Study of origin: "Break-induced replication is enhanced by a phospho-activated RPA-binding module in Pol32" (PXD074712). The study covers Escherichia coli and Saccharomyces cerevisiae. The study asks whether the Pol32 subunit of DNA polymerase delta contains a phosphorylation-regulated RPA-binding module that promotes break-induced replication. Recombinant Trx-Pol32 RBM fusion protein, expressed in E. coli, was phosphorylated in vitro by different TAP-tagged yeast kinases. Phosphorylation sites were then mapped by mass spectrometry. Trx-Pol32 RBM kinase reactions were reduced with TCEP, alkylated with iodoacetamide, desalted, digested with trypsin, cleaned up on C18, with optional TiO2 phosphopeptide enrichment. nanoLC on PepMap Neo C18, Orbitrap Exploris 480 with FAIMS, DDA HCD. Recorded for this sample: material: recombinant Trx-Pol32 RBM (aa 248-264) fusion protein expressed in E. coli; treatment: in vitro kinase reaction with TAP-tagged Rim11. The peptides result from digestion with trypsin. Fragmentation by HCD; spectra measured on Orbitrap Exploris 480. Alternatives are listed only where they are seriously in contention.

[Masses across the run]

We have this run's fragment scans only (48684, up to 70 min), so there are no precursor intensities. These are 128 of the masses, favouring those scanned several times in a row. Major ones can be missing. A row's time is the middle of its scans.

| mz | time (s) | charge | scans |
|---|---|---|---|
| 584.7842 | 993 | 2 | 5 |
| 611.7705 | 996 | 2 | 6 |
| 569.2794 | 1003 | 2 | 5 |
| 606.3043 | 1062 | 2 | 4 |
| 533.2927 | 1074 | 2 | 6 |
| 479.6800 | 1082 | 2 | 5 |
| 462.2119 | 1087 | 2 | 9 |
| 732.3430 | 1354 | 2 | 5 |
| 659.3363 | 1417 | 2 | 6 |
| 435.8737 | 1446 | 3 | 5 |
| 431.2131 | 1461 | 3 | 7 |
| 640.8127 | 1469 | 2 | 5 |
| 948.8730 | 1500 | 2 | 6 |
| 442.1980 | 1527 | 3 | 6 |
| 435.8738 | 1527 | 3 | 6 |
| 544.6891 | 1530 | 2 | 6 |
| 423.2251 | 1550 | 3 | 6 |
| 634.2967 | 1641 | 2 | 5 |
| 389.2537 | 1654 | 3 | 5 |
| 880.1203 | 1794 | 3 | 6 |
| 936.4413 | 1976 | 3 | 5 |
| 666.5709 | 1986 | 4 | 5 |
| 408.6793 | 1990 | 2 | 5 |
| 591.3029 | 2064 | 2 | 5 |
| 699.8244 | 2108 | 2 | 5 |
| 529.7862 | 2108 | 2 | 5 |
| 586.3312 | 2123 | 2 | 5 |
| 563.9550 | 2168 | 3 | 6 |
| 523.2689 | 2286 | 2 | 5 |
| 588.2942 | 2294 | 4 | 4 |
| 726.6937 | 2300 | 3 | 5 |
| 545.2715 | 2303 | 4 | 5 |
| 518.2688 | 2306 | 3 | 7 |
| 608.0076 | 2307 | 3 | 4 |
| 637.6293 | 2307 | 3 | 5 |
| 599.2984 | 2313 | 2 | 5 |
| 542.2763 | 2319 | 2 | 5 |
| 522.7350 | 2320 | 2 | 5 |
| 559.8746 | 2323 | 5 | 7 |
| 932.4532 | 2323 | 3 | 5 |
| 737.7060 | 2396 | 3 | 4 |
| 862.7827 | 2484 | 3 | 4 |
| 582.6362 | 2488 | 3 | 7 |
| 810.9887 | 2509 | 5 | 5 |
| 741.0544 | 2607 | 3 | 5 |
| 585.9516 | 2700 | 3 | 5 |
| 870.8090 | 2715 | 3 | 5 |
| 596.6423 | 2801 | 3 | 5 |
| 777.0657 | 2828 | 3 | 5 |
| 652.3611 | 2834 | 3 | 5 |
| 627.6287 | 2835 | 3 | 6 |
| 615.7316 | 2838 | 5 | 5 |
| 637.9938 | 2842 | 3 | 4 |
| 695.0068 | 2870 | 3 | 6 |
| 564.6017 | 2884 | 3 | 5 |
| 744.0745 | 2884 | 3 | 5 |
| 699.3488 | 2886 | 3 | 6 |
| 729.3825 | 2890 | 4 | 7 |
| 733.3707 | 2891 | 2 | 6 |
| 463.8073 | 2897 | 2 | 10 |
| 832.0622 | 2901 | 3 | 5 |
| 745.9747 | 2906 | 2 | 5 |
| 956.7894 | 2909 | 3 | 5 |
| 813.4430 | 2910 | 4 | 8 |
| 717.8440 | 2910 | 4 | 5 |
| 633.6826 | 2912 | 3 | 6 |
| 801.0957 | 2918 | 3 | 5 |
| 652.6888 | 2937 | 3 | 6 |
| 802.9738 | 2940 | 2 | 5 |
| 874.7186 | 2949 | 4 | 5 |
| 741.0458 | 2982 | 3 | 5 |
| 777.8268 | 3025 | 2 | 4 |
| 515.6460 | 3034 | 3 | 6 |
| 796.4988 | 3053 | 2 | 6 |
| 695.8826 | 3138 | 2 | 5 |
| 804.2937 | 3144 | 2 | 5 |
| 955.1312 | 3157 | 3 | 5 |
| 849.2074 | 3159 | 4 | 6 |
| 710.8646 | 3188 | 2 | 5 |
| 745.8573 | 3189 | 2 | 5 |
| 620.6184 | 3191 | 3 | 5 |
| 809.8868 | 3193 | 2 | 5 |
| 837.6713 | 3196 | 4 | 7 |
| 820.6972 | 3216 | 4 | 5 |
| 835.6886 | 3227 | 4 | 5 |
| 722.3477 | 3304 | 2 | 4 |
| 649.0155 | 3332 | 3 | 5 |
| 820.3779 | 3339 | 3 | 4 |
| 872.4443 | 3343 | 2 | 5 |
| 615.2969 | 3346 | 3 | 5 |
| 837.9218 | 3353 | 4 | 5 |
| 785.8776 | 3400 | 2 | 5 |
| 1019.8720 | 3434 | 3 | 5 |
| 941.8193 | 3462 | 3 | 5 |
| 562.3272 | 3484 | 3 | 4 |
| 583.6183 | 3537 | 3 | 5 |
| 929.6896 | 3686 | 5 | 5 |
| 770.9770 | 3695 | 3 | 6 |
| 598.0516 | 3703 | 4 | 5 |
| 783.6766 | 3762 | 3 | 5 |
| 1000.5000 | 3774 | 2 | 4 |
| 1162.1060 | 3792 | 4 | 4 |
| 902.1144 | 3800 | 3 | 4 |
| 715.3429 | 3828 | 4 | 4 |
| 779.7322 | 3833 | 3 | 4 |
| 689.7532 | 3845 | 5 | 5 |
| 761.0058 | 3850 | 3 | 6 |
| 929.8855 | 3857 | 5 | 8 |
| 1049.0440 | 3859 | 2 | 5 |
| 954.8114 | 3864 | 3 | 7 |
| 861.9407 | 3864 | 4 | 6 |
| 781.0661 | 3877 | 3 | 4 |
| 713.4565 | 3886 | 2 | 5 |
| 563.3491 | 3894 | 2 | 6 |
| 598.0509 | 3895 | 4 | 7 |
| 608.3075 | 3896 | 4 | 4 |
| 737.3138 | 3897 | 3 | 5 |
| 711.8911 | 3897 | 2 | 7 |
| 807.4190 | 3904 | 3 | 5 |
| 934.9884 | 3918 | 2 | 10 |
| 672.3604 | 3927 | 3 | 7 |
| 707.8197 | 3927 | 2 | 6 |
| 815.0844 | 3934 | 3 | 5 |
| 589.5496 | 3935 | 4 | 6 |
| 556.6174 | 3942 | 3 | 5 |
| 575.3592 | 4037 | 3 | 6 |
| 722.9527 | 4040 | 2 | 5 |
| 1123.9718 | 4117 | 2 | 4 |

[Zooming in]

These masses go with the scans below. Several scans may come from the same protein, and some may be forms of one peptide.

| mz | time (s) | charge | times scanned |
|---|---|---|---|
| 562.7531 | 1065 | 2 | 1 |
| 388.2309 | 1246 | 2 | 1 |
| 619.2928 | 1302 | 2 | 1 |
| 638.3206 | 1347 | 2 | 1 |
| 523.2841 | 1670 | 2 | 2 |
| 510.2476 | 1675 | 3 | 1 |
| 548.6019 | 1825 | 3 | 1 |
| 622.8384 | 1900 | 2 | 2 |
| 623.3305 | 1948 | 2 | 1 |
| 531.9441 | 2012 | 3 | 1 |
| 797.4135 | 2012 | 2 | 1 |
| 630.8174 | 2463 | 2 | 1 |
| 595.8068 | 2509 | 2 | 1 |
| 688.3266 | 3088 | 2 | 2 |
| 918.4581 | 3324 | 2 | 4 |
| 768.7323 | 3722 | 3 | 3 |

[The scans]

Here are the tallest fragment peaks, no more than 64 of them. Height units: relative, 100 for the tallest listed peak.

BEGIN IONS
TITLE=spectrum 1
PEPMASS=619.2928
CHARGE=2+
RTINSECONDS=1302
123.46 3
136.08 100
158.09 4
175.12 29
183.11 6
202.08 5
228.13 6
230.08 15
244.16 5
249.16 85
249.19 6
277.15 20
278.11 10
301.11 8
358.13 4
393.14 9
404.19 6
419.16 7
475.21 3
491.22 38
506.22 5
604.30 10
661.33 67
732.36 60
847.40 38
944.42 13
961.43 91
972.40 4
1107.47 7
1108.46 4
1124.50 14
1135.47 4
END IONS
Peaks accounted for: y1 at 175.12; y3 at 404.19; y4 at 491.22; y5 at 604.30; y6 at 661.33; y7 at 732.36; y8 at 847.40; y9 at 961.43; y10 at 1124.50; b2 at 277.15; b4 at 506.22; y1-NH3 at 158.09; y10-NH3 at 1107.47; a2 at 249.16; internal SN at 202.08; internal ND at 230.08; internal YN at 278.11; internal NDA at 301.11; internal NDAG at 358.13; internal YND at 393.14; imm. Y at 136.08
Ranked matches:
1) LYNDAGISNDR (prob. 0.99)
Protein: Transaldolase B (talB, P0A871)

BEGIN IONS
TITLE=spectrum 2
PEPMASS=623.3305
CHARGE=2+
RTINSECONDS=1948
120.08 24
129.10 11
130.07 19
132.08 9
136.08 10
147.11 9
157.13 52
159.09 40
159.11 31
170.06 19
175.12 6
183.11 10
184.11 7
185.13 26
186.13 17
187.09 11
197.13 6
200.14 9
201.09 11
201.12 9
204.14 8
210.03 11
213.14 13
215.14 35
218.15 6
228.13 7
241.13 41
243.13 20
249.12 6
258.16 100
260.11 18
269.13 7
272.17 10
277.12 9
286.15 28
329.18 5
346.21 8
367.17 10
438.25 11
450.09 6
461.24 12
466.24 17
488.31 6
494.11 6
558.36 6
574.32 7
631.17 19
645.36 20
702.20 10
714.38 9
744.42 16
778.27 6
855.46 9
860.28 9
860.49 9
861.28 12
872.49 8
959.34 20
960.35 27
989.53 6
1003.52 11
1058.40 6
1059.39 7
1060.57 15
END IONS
Peaks accounted for: y1 at 147.11; y2 at 218.15; y3 at 346.21; y4 at 461.24; y5 at 574.32; y6 at 645.36; y7 at 744.42; y8 at 872.49; y9 at 1003.52; b2 at 243.13; y1-H2O at 129.10; y2-H2O at 200.14; y2-NH3 at 201.12; y3-NH3 at 329.18; y8-NH3 at 855.46; a2 at 215.14
Ranked matches:
1) EIMQVALN(deam)QAK (prob. 0.99)
Protein: Polyribonucleotide nucleotidyltransferase (pnp, Q8X9M3)

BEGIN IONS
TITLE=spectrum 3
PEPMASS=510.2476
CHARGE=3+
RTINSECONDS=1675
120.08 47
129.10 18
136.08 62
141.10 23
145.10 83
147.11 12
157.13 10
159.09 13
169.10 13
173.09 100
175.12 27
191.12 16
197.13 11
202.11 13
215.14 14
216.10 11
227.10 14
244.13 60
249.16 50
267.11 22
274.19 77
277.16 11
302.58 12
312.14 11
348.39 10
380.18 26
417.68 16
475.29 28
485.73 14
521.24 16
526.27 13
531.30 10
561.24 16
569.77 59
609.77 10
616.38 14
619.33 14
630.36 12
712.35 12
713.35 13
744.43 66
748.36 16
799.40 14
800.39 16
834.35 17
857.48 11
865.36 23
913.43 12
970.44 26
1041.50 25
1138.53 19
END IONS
Peaks accounted for: y1 at 175.12; y2 at 274.19; y4 at 526.27; y5 at 712.35; y6 at 799.40; y7 at 913.43; y8 at 970.44; y8++ at 485.73; y9 at 1041.50; y9++ at 521.24; y10 at 1138.53; y10++ at 569.77; b2 at 173.09; b3 at 244.13; a2 at 145.10; internal PA-CO at 141.10; internal PA at 169.10; imm. F at 120.08; imm. W at 159.09
Ranked matches:
1) TAAFPAGNSWHDVR (prob. 0.99)
Protein: a variant or close relative of Alkaline phosphatase isozyme conversion protein (iap, P10423)

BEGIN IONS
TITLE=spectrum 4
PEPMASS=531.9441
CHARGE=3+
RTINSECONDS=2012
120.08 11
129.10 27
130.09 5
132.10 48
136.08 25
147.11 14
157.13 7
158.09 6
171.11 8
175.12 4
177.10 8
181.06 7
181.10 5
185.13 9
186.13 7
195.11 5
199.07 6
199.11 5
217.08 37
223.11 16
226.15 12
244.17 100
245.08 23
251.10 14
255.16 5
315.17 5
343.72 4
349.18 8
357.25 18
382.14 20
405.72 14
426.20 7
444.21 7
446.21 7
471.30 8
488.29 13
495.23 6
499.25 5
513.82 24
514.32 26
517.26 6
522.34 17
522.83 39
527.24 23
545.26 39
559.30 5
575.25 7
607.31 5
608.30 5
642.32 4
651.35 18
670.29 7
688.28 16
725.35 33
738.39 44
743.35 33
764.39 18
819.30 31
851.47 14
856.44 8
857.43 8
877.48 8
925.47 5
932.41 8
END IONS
Peaks accounted for: y1 at 147.11; y2 at 244.17; y3 at 357.25; y4 at 488.29; y5 at 651.35; y6 at 738.39; y7 at 851.47; b2 at 186.13; b3 at 315.17; b4 at 444.21; b5 at 545.26; b6 at 642.32; b7 at 743.35; b8 at 856.44; y1-H2O at 129.10; y1-NH3 at 130.09; y2-H2O at 226.15; b4-H2O at 426.20; b5-H2O at 527.24; b7-H2O at 725.35; b9-H2O at 925.47; a5 at 517.26; internal TP-CO at 171.11; internal TP-H2O at 181.10; internal TP at 199.11; internal SY-CO at 223.11; internal SY at 251.10; internal SYM at 382.14; internal LSYM at 495.23; imm. Y at 136.08
Ranked matches:
1) KGEETPTLSYMLPK (prob. 0.99)
Protein: Ribonuclease E (rne, P21513)

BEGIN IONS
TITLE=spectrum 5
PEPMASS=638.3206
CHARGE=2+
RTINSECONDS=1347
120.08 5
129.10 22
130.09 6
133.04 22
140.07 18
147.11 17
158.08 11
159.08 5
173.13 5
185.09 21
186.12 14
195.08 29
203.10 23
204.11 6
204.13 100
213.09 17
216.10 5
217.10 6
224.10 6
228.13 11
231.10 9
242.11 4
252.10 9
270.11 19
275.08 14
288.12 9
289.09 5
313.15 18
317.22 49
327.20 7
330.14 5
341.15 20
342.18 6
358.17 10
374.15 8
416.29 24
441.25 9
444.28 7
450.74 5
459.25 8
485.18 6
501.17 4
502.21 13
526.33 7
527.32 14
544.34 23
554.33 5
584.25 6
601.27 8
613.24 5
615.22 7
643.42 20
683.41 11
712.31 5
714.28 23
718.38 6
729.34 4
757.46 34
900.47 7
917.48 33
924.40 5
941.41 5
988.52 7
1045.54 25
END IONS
Peaks accounted for: y1 at 147.11; y2 at 204.13; y3 at 317.22; y4 at 416.29; y5 at 544.34; y6 at 643.42; y7 at 757.46; y8 at 917.48; y8++ at 459.25; y9 at 988.52; y10 at 1045.54; b2 at 231.10; b3 at 288.12; y1-H2O at 129.10; y1-NH3 at 130.09; y2-H2O at 186.12; y5-NH3 at 527.32; y8-NH3 at 900.47; y8-NH3++ at 450.74; b2-H2O at 213.09; b3-H2O at 270.11; b4-H2O at 341.15; b5-H2O at 501.17; b6-H2O at 615.22; b7-H2O at 714.28; b9-H2O at 941.41; a2 at 203.10; internal TG at 159.08; internal VQ at 228.13; internal C(cam)N at 275.08; internal GAC(cam) at 289.09; internal VQV at 327.20; internal NVQ at 342.18; internal C(cam)NV at 374.15; internal NVQV at 441.25; internal C(cam)NVQ at 502.21; imm. C(cam) at 133.04
Ranked matches:
1) ETGAC(cam)NVQVIGK (prob. 0.99)
Protein: RNA-binding protein YhbY (yhbY, P0AGK6)

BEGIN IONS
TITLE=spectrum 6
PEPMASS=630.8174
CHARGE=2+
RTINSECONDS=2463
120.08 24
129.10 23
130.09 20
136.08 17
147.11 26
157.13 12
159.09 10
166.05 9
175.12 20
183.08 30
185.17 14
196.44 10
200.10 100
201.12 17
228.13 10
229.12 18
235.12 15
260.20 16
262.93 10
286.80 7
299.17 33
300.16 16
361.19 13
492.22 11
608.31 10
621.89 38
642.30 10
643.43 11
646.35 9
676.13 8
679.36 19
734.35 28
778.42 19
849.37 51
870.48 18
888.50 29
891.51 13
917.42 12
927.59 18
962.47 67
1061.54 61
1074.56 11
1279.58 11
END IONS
Peaks accounted for: y1 at 175.12; y3 at 361.19; y4 at 492.22; y6 at 734.35; y7 at 849.37; y8 at 962.47; y9 at 1061.54; b2 at 200.10; b3 at 299.17; b2-NH3 at 183.08; internal LD-CO at 201.12; internal QV at 228.13; internal LD at 229.12
Ranked matches:
1) AQVLDELMGER (prob. 0.99)
Protein: Polyribonucleotide nucleotidyltransferase (pnp, Q8X9M3)

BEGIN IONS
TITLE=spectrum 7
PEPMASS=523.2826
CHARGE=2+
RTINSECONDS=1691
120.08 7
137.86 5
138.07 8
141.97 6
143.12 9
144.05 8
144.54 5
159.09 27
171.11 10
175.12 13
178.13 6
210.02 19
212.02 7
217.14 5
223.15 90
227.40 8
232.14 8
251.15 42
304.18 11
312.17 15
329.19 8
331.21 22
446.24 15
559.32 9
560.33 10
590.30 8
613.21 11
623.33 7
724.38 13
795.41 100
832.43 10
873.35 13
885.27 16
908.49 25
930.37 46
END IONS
Peaks accounted for: y1 at 175.12; y2 at 232.14; y3 at 329.19; y5 at 623.33; y5++ at 312.17; y6 at 724.38; y7 at 795.41; y8 at 908.49; b2 at 251.15; y8-NH3++ at 446.24; b3-H2O at 304.18; a2 at 223.15; imm. F at 120.08
Ranked matches:
1) HIATFFPGR (prob. 0.99)
Protein: Alkaline phosphatase isozyme conversion protein (iap, P10423)

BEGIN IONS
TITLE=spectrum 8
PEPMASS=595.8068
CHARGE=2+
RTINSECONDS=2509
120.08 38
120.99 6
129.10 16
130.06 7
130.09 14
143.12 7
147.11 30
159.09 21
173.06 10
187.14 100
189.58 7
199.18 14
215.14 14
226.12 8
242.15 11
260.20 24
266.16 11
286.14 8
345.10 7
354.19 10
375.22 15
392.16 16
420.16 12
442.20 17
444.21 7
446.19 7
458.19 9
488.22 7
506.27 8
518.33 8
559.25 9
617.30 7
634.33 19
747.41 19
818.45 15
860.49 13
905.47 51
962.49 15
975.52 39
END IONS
Peaks accounted for: y1 at 147.11; y2 at 260.20; y3 at 375.22; y4 at 506.27; y5 at 634.33; y6 at 747.41; y7 at 818.45; y8 at 905.47; b2 at 173.06; b3 at 286.14; b5 at 444.21; y1-H2O at 129.10; y1-NH3 at 130.09; y5-NH3 at 617.30; internal LQMD at 488.22
Ranked matches:
1) DGISALQMDIK (prob. 0.99)
Protein: Polyribonucleotide nucleotidyltransferase (pnp, Q8X9M3)

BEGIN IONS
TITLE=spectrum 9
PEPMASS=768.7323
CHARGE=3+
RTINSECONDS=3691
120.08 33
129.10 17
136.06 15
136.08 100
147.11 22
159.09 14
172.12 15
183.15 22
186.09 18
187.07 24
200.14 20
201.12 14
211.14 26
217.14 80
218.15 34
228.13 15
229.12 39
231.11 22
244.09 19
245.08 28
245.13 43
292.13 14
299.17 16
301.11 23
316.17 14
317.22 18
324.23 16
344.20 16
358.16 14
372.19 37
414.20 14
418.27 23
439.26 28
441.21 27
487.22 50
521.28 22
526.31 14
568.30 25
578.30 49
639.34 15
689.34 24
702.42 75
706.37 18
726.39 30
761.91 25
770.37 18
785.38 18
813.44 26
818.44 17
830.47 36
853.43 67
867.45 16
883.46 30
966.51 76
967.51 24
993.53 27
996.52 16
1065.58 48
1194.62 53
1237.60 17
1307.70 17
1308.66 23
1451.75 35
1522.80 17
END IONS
Peaks accounted for: y1 at 147.11; y2 at 218.15; y3 at 317.22; y4 at 418.27; y7 at 702.42; y8 at 830.47; y9 at 993.53; y11 at 1237.60; b2 at 245.13; b3 at 316.17; b5 at 526.31; b8 at 883.46; y1-H2O at 129.10; y2-H2O at 200.14; y2-NH3 at 201.12; y8-NH3 at 813.44; a2 at 217.14; internal PIL at 324.23; internal LDE at 358.16; internal PILD at 439.26; internal PILDE at 568.30; imm. Y at 136.08
Ranked matches:
1) MIAPILDEIADEYQGNLTVAK (prob. 0.75)
2) something unlisted (prob. 0.25)

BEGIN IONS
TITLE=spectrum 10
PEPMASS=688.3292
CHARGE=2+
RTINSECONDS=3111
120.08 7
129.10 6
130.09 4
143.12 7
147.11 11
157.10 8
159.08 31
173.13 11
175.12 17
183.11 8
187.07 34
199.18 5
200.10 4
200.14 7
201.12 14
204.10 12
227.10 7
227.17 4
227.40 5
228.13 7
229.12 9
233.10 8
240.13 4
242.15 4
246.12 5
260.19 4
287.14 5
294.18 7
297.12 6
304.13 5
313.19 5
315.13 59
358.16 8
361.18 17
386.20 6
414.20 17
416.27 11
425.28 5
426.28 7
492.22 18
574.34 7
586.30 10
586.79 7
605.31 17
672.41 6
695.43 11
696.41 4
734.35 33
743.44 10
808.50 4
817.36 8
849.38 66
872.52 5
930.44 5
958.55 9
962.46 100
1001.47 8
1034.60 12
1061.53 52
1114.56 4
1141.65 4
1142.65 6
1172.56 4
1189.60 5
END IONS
Against scan 6, this peptide measures about 115.02 Da heavier. Recurring here: that scan's y1, y3, y4, y6, y7, y8 and y9. Shifted by that mass: scan 6's b2 to 315.13 (b3 here), b3 to 414.20 (b4 here).
Peaks accounted for: y1 at 175.12; y3 at 361.18; y4 at 492.22; y5 at 605.31; y6 at 734.35; y7 at 849.38; y8 at 962.46; y9 at 1061.53; y10 at 1189.60; b2 at 187.07; b3 at 315.13; b4 at 414.20; y10-NH3 at 1172.56; y10-H2O++ at 586.30; y10-NH3++ at 586.79; b3-H2O at 297.12; a2 at 159.08; a3 at 287.14; a4 at 386.20; internal AQ at 200.10; internal QV-CO at 200.14; internal LD-CO at 201.12; internal QV at 228.13; internal LD at 229.12; internal LDE at 358.16
Ranked matches:
1) DAQVLDELMGER (prob. 0.99)
Protein: Polyribonucleotide nucleotidyltransferase (pnp, Q8X9M3)

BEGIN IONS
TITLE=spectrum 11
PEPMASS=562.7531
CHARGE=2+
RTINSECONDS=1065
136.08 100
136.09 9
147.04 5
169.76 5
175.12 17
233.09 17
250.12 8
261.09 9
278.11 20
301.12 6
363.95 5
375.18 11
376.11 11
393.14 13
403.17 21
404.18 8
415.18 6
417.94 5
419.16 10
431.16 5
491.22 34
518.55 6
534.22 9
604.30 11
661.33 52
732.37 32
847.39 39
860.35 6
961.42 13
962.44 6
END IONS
Compared with scan 1, the neutral mass is about 113.08 Da lighter. Shared peaks include scan 1's y1, y3, y4, y5, y6, y7, y8 and y9. Shifted by that mass: scan 1's b4 to 393.14 (b3 here).
Peaks accounted for: y1 at 175.12; y3 at 404.18; y4 at 491.22; y5 at 604.30; y6 at 661.33; y7 at 732.37; y8 at 847.39; y9 at 961.42; b2 at 278.11; b3 at 393.14; b2-NH3 at 261.09; b3-NH3 at 376.11; a2 at 250.12; imm. Y at 136.08
Ranked matches:
1) YNDAGISNDR (prob. 0.99)
Protein: Transaldolase B (talB, P0A871)

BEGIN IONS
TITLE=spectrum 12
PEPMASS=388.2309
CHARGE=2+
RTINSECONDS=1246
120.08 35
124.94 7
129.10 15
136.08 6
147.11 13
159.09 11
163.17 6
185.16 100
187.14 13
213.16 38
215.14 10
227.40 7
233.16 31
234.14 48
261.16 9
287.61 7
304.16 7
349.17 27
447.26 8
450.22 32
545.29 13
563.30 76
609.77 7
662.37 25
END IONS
Peaks accounted for: y1 at 147.11; y2 at 234.14; y3 at 349.17; y4 at 450.22; y5 at 563.30; y6 at 662.37; b2 at 213.16; y1-H2O at 129.10; y5-H2O at 545.29; a2 at 185.16; internal LT-CO at 187.14; internal LT at 215.14
Ranked matches:
1) LVLTDSK (prob. 0.99)
Protein: Lipoprotein NlpE (nlpE, P40710)

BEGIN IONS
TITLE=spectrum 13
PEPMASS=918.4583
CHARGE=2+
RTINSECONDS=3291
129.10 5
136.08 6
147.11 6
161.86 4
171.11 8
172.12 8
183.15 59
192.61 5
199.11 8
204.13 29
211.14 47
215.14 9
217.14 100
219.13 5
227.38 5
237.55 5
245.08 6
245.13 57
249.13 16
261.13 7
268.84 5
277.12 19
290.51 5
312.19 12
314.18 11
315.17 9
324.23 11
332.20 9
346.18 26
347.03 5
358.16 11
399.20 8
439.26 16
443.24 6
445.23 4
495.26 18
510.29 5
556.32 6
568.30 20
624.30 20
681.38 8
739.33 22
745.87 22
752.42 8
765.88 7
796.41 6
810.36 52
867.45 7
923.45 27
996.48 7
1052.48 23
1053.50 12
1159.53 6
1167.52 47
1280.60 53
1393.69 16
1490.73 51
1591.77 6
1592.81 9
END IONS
Peaks accounted for: y1 at 147.11; y2 at 204.13; y3 at 332.20; y4 at 495.26; y5 at 624.30; y6 at 739.33; y7 at 810.36; y8 at 923.45; y9 at 1052.48; y10 at 1167.52; y11 at 1280.60; y12 at 1393.69; y13 at 1490.73; y13++ at 745.87; y14 at 1591.77; b2 at 245.13; b3 at 346.18; b4 at 443.24; b5 at 556.32; y1-H2O at 129.10; y3-H2O at 314.18; y3-NH3 at 315.17; a2 at 217.14; internal TP-CO at 171.11; internal PI-CO at 183.15; internal TP at 199.11; internal PI at 211.14; internal IT at 215.14; internal ITP at 312.19; internal PIL at 324.23; internal LDE at 358.16; internal PILD at 439.26; internal PILDE at 568.30; internal PILDEI at 681.38; imm. Y at 136.08
Ranked matches:
1) MITPILDEIADEYQGK (prob. 0.75)
2) something unlisted (prob. 0.25)

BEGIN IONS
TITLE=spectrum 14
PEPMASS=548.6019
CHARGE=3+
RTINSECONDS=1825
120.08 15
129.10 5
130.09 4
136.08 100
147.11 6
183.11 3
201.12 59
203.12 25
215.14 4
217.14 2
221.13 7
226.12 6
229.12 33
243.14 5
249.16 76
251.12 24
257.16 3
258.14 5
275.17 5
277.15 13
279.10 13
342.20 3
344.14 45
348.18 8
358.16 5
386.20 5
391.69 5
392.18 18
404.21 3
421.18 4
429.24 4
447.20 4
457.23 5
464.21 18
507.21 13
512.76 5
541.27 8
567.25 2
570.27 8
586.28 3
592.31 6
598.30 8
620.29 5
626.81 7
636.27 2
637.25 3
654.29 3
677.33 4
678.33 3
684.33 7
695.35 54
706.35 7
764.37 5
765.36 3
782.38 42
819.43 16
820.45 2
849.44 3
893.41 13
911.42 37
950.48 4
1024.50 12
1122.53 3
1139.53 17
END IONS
Peaks accounted for: y1 at 147.11; y2 at 275.17; y3 at 404.21; y4 at 541.27; y5 at 598.30; y6 at 695.35; y6++ at 348.18; y7 at 782.38; y7++ at 391.69; y8 at 911.42; y9 at 1024.50; y9++ at 512.76; y10 at 1139.53; y10++ at 570.27; y11++ at 626.81; y12++ at 684.33; b2 at 277.15; b3 at 392.18; b5 at 620.29; y1-H2O at 129.10; y1-NH3 at 130.09; y2-H2O at 257.16; y2-NH3 at 258.14; y3-H2O at 386.20; y6-H2O at 677.33; y6-NH3 at 678.33; y7-H2O at 764.37; y7-NH3 at 765.36; y8-H2O at 893.41; y8-H2O++ at 447.20; a2 at 249.16; internal DL-CO at 201.12; internal IE-CO at 215.14; internal DL at 229.12; internal IE at 243.14; internal YD at 279.10; internal LDI at 342.20; internal DLD at 344.14; internal DIE at 358.16; internal PGHE at 421.18; internal DLDI at 457.23; internal YDLD at 507.21; imm. Y at 136.08
Ranked matches:
1) LYDLDIESPGHEQK (prob. 0.99)
Protein: Ribonuclease E (rne, P21513)

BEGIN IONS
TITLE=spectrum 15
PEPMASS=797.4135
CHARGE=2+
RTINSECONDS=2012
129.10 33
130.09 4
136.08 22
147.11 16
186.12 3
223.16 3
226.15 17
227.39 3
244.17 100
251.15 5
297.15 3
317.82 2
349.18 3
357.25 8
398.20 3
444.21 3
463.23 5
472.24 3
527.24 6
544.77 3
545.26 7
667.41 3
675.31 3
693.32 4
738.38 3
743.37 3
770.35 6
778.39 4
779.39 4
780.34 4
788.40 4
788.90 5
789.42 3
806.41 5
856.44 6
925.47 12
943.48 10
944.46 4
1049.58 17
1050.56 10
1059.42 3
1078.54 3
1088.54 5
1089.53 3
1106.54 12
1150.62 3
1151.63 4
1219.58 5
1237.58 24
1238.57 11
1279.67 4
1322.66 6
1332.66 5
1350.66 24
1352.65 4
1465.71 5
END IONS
Same neutral mass as scan 4, in a different charge state and at about the same time. Shared peaks include scan 4's b4, b5, b7, b8, y1, y2, y3 and y6.
Peaks accounted for: y1 at 147.11; y2 at 244.17; y3 at 357.25; y6 at 738.38; y9 at 1049.58; y10 at 1150.62; y11 at 1279.67; y13 at 1465.71; b2 at 186.12; b4 at 444.21; b5 at 545.26; b7 at 743.37; b8 at 856.44; b9 at 943.48; b9++ at 472.24; b10 at 1106.54; b11 at 1237.58; b12 at 1350.66; y1-H2O at 129.10; y1-NH3 at 130.09; y2-H2O at 226.15; b3-H2O at 297.15; b5-H2O at 527.24; b9-H2O at 925.47; b9-H2O++ at 463.23; b10-H2O at 1088.54; b10-NH3 at 1089.53; b10-H2O++ at 544.77; b11-H2O at 1219.58; b12-H2O at 1332.66; a10 at 1078.54; a12 at 1322.66; precursor-H2O++ at 788.40; precursor-NH3++ at 788.90; internal PTLSYM at 693.32; imm. Y at 136.08; y10 isotope at 1151.63
Ranked matches:
1) KGEETPTLSYMLPK (prob. 0.99)
Protein: Ribonuclease E (rne, P21513)

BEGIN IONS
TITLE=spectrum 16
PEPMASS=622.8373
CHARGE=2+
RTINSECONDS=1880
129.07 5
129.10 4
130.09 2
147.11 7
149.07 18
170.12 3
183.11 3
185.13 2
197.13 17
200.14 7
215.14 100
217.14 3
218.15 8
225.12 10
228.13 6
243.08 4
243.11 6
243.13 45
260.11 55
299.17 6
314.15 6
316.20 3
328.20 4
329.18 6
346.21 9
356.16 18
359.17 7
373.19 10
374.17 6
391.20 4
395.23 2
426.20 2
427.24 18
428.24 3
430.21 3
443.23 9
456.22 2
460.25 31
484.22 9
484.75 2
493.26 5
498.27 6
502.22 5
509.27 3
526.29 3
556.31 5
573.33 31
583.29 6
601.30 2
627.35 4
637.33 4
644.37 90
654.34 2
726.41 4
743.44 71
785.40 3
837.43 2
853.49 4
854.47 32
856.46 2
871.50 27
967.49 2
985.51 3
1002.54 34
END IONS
Against scan 2, the neutral mass is about 0.99 Da lighter. Recurring here: scan 2's b2, y1, y2 and y3. Moved by the same mass: scan 2's y4 to 460.25, y5 to 573.33, y6 to 644.37, y7 to 743.44, y8 to 871.50.
Peaks accounted for: y1 at 147.11; y2 at 218.15; y3 at 346.21; y4 at 460.25; y5 at 573.33; y6 at 644.37; y7 at 743.44; y8 at 871.50; y9 at 1002.54; b2 at 243.13; b3 at 374.17; b5 at 601.30; y1-H2O at 129.10; y1-NH3 at 130.09; y2-H2O at 200.14; y3-H2O at 328.20; y3-NH3 at 329.18; y4-NH3 at 443.23; y5-NH3 at 556.31; y6-NH3 at 627.35; y7-NH3 at 726.41; y8-NH3 at 854.47; y9-NH3 at 985.51; y9-NH3++ at 493.26; b2-H2O at 225.12; b3-H2O at 356.16; b4-H2O at 484.22; b5-H2O at 583.29; a2 at 215.14; internal AL at 185.13; internal QV at 228.13; internal NQ at 243.11; internal MQ at 260.11; internal QVA at 299.17; internal NQA at 314.15; internal MQV at 359.17; internal IMQ at 373.19; internal MQVA at 430.21
Ranked matches:
1) EIMQVALNQAK (prob. 0.99)
Protein: Polyribonucleotide nucleotidyltransferase (pnp, Q8X9M3)

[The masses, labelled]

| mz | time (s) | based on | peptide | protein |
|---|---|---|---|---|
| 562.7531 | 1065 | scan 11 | YNDAGISNDR | talB |
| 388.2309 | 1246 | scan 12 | LVLTDSK | nlpE |
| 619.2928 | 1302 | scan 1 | LYNDAGISNDR | talB |
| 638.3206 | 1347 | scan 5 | ETGAC(cam)NVQVIGK | yhbY |
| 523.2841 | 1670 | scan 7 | HIATFFPGR | iap |
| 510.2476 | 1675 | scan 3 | TAAFPAGNSWHDVR | a variant or close relative of iap |
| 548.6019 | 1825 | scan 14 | LYDLDIESPGHEQK | rne |
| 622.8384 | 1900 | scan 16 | EIMQVALNQAK | pnp |
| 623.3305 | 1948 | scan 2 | EIMQVALN(deam)QAK | pnp |
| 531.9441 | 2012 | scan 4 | KGEETPTLSYMLPK | rne |
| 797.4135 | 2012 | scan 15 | KGEETPTLSYMLPK | rne |
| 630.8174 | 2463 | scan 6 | AQVLDELMGER | pnp |
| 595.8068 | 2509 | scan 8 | DGISALQMDIK | pnp |
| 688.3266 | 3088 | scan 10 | DAQVLDELMGER | pnp |
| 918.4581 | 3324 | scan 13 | MITPILDEIADEYQGK (uncertain) | - |
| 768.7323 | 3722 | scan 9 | MIAPILDEIADEYQGNLTVAK (uncertain) | - |

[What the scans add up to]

- Scans 1 and 11: 2 peptides of Transaldolase B (talB, P0A871). These scans cover residues 118-128 of its 317 residues.
- Scans 2, 6, 8, 10 and 16: 4 peptides of Polyribonucleotide nucleotidyltransferase (pnp, Q8X9M3). These scans cover residues 361-372, 500-510 and 517-527 of its 711 residues.
- Scans 3 and 7: 2 peptides of Alkaline phosphatase isozyme conversion protein (iap, P10423) or of its close relatives.
- Scans 4, 14 and 15: 2 peptides of Ribonuclease E (rne, P21513). These scans cover residues 24-37 and 491-504 of its 1061 residues.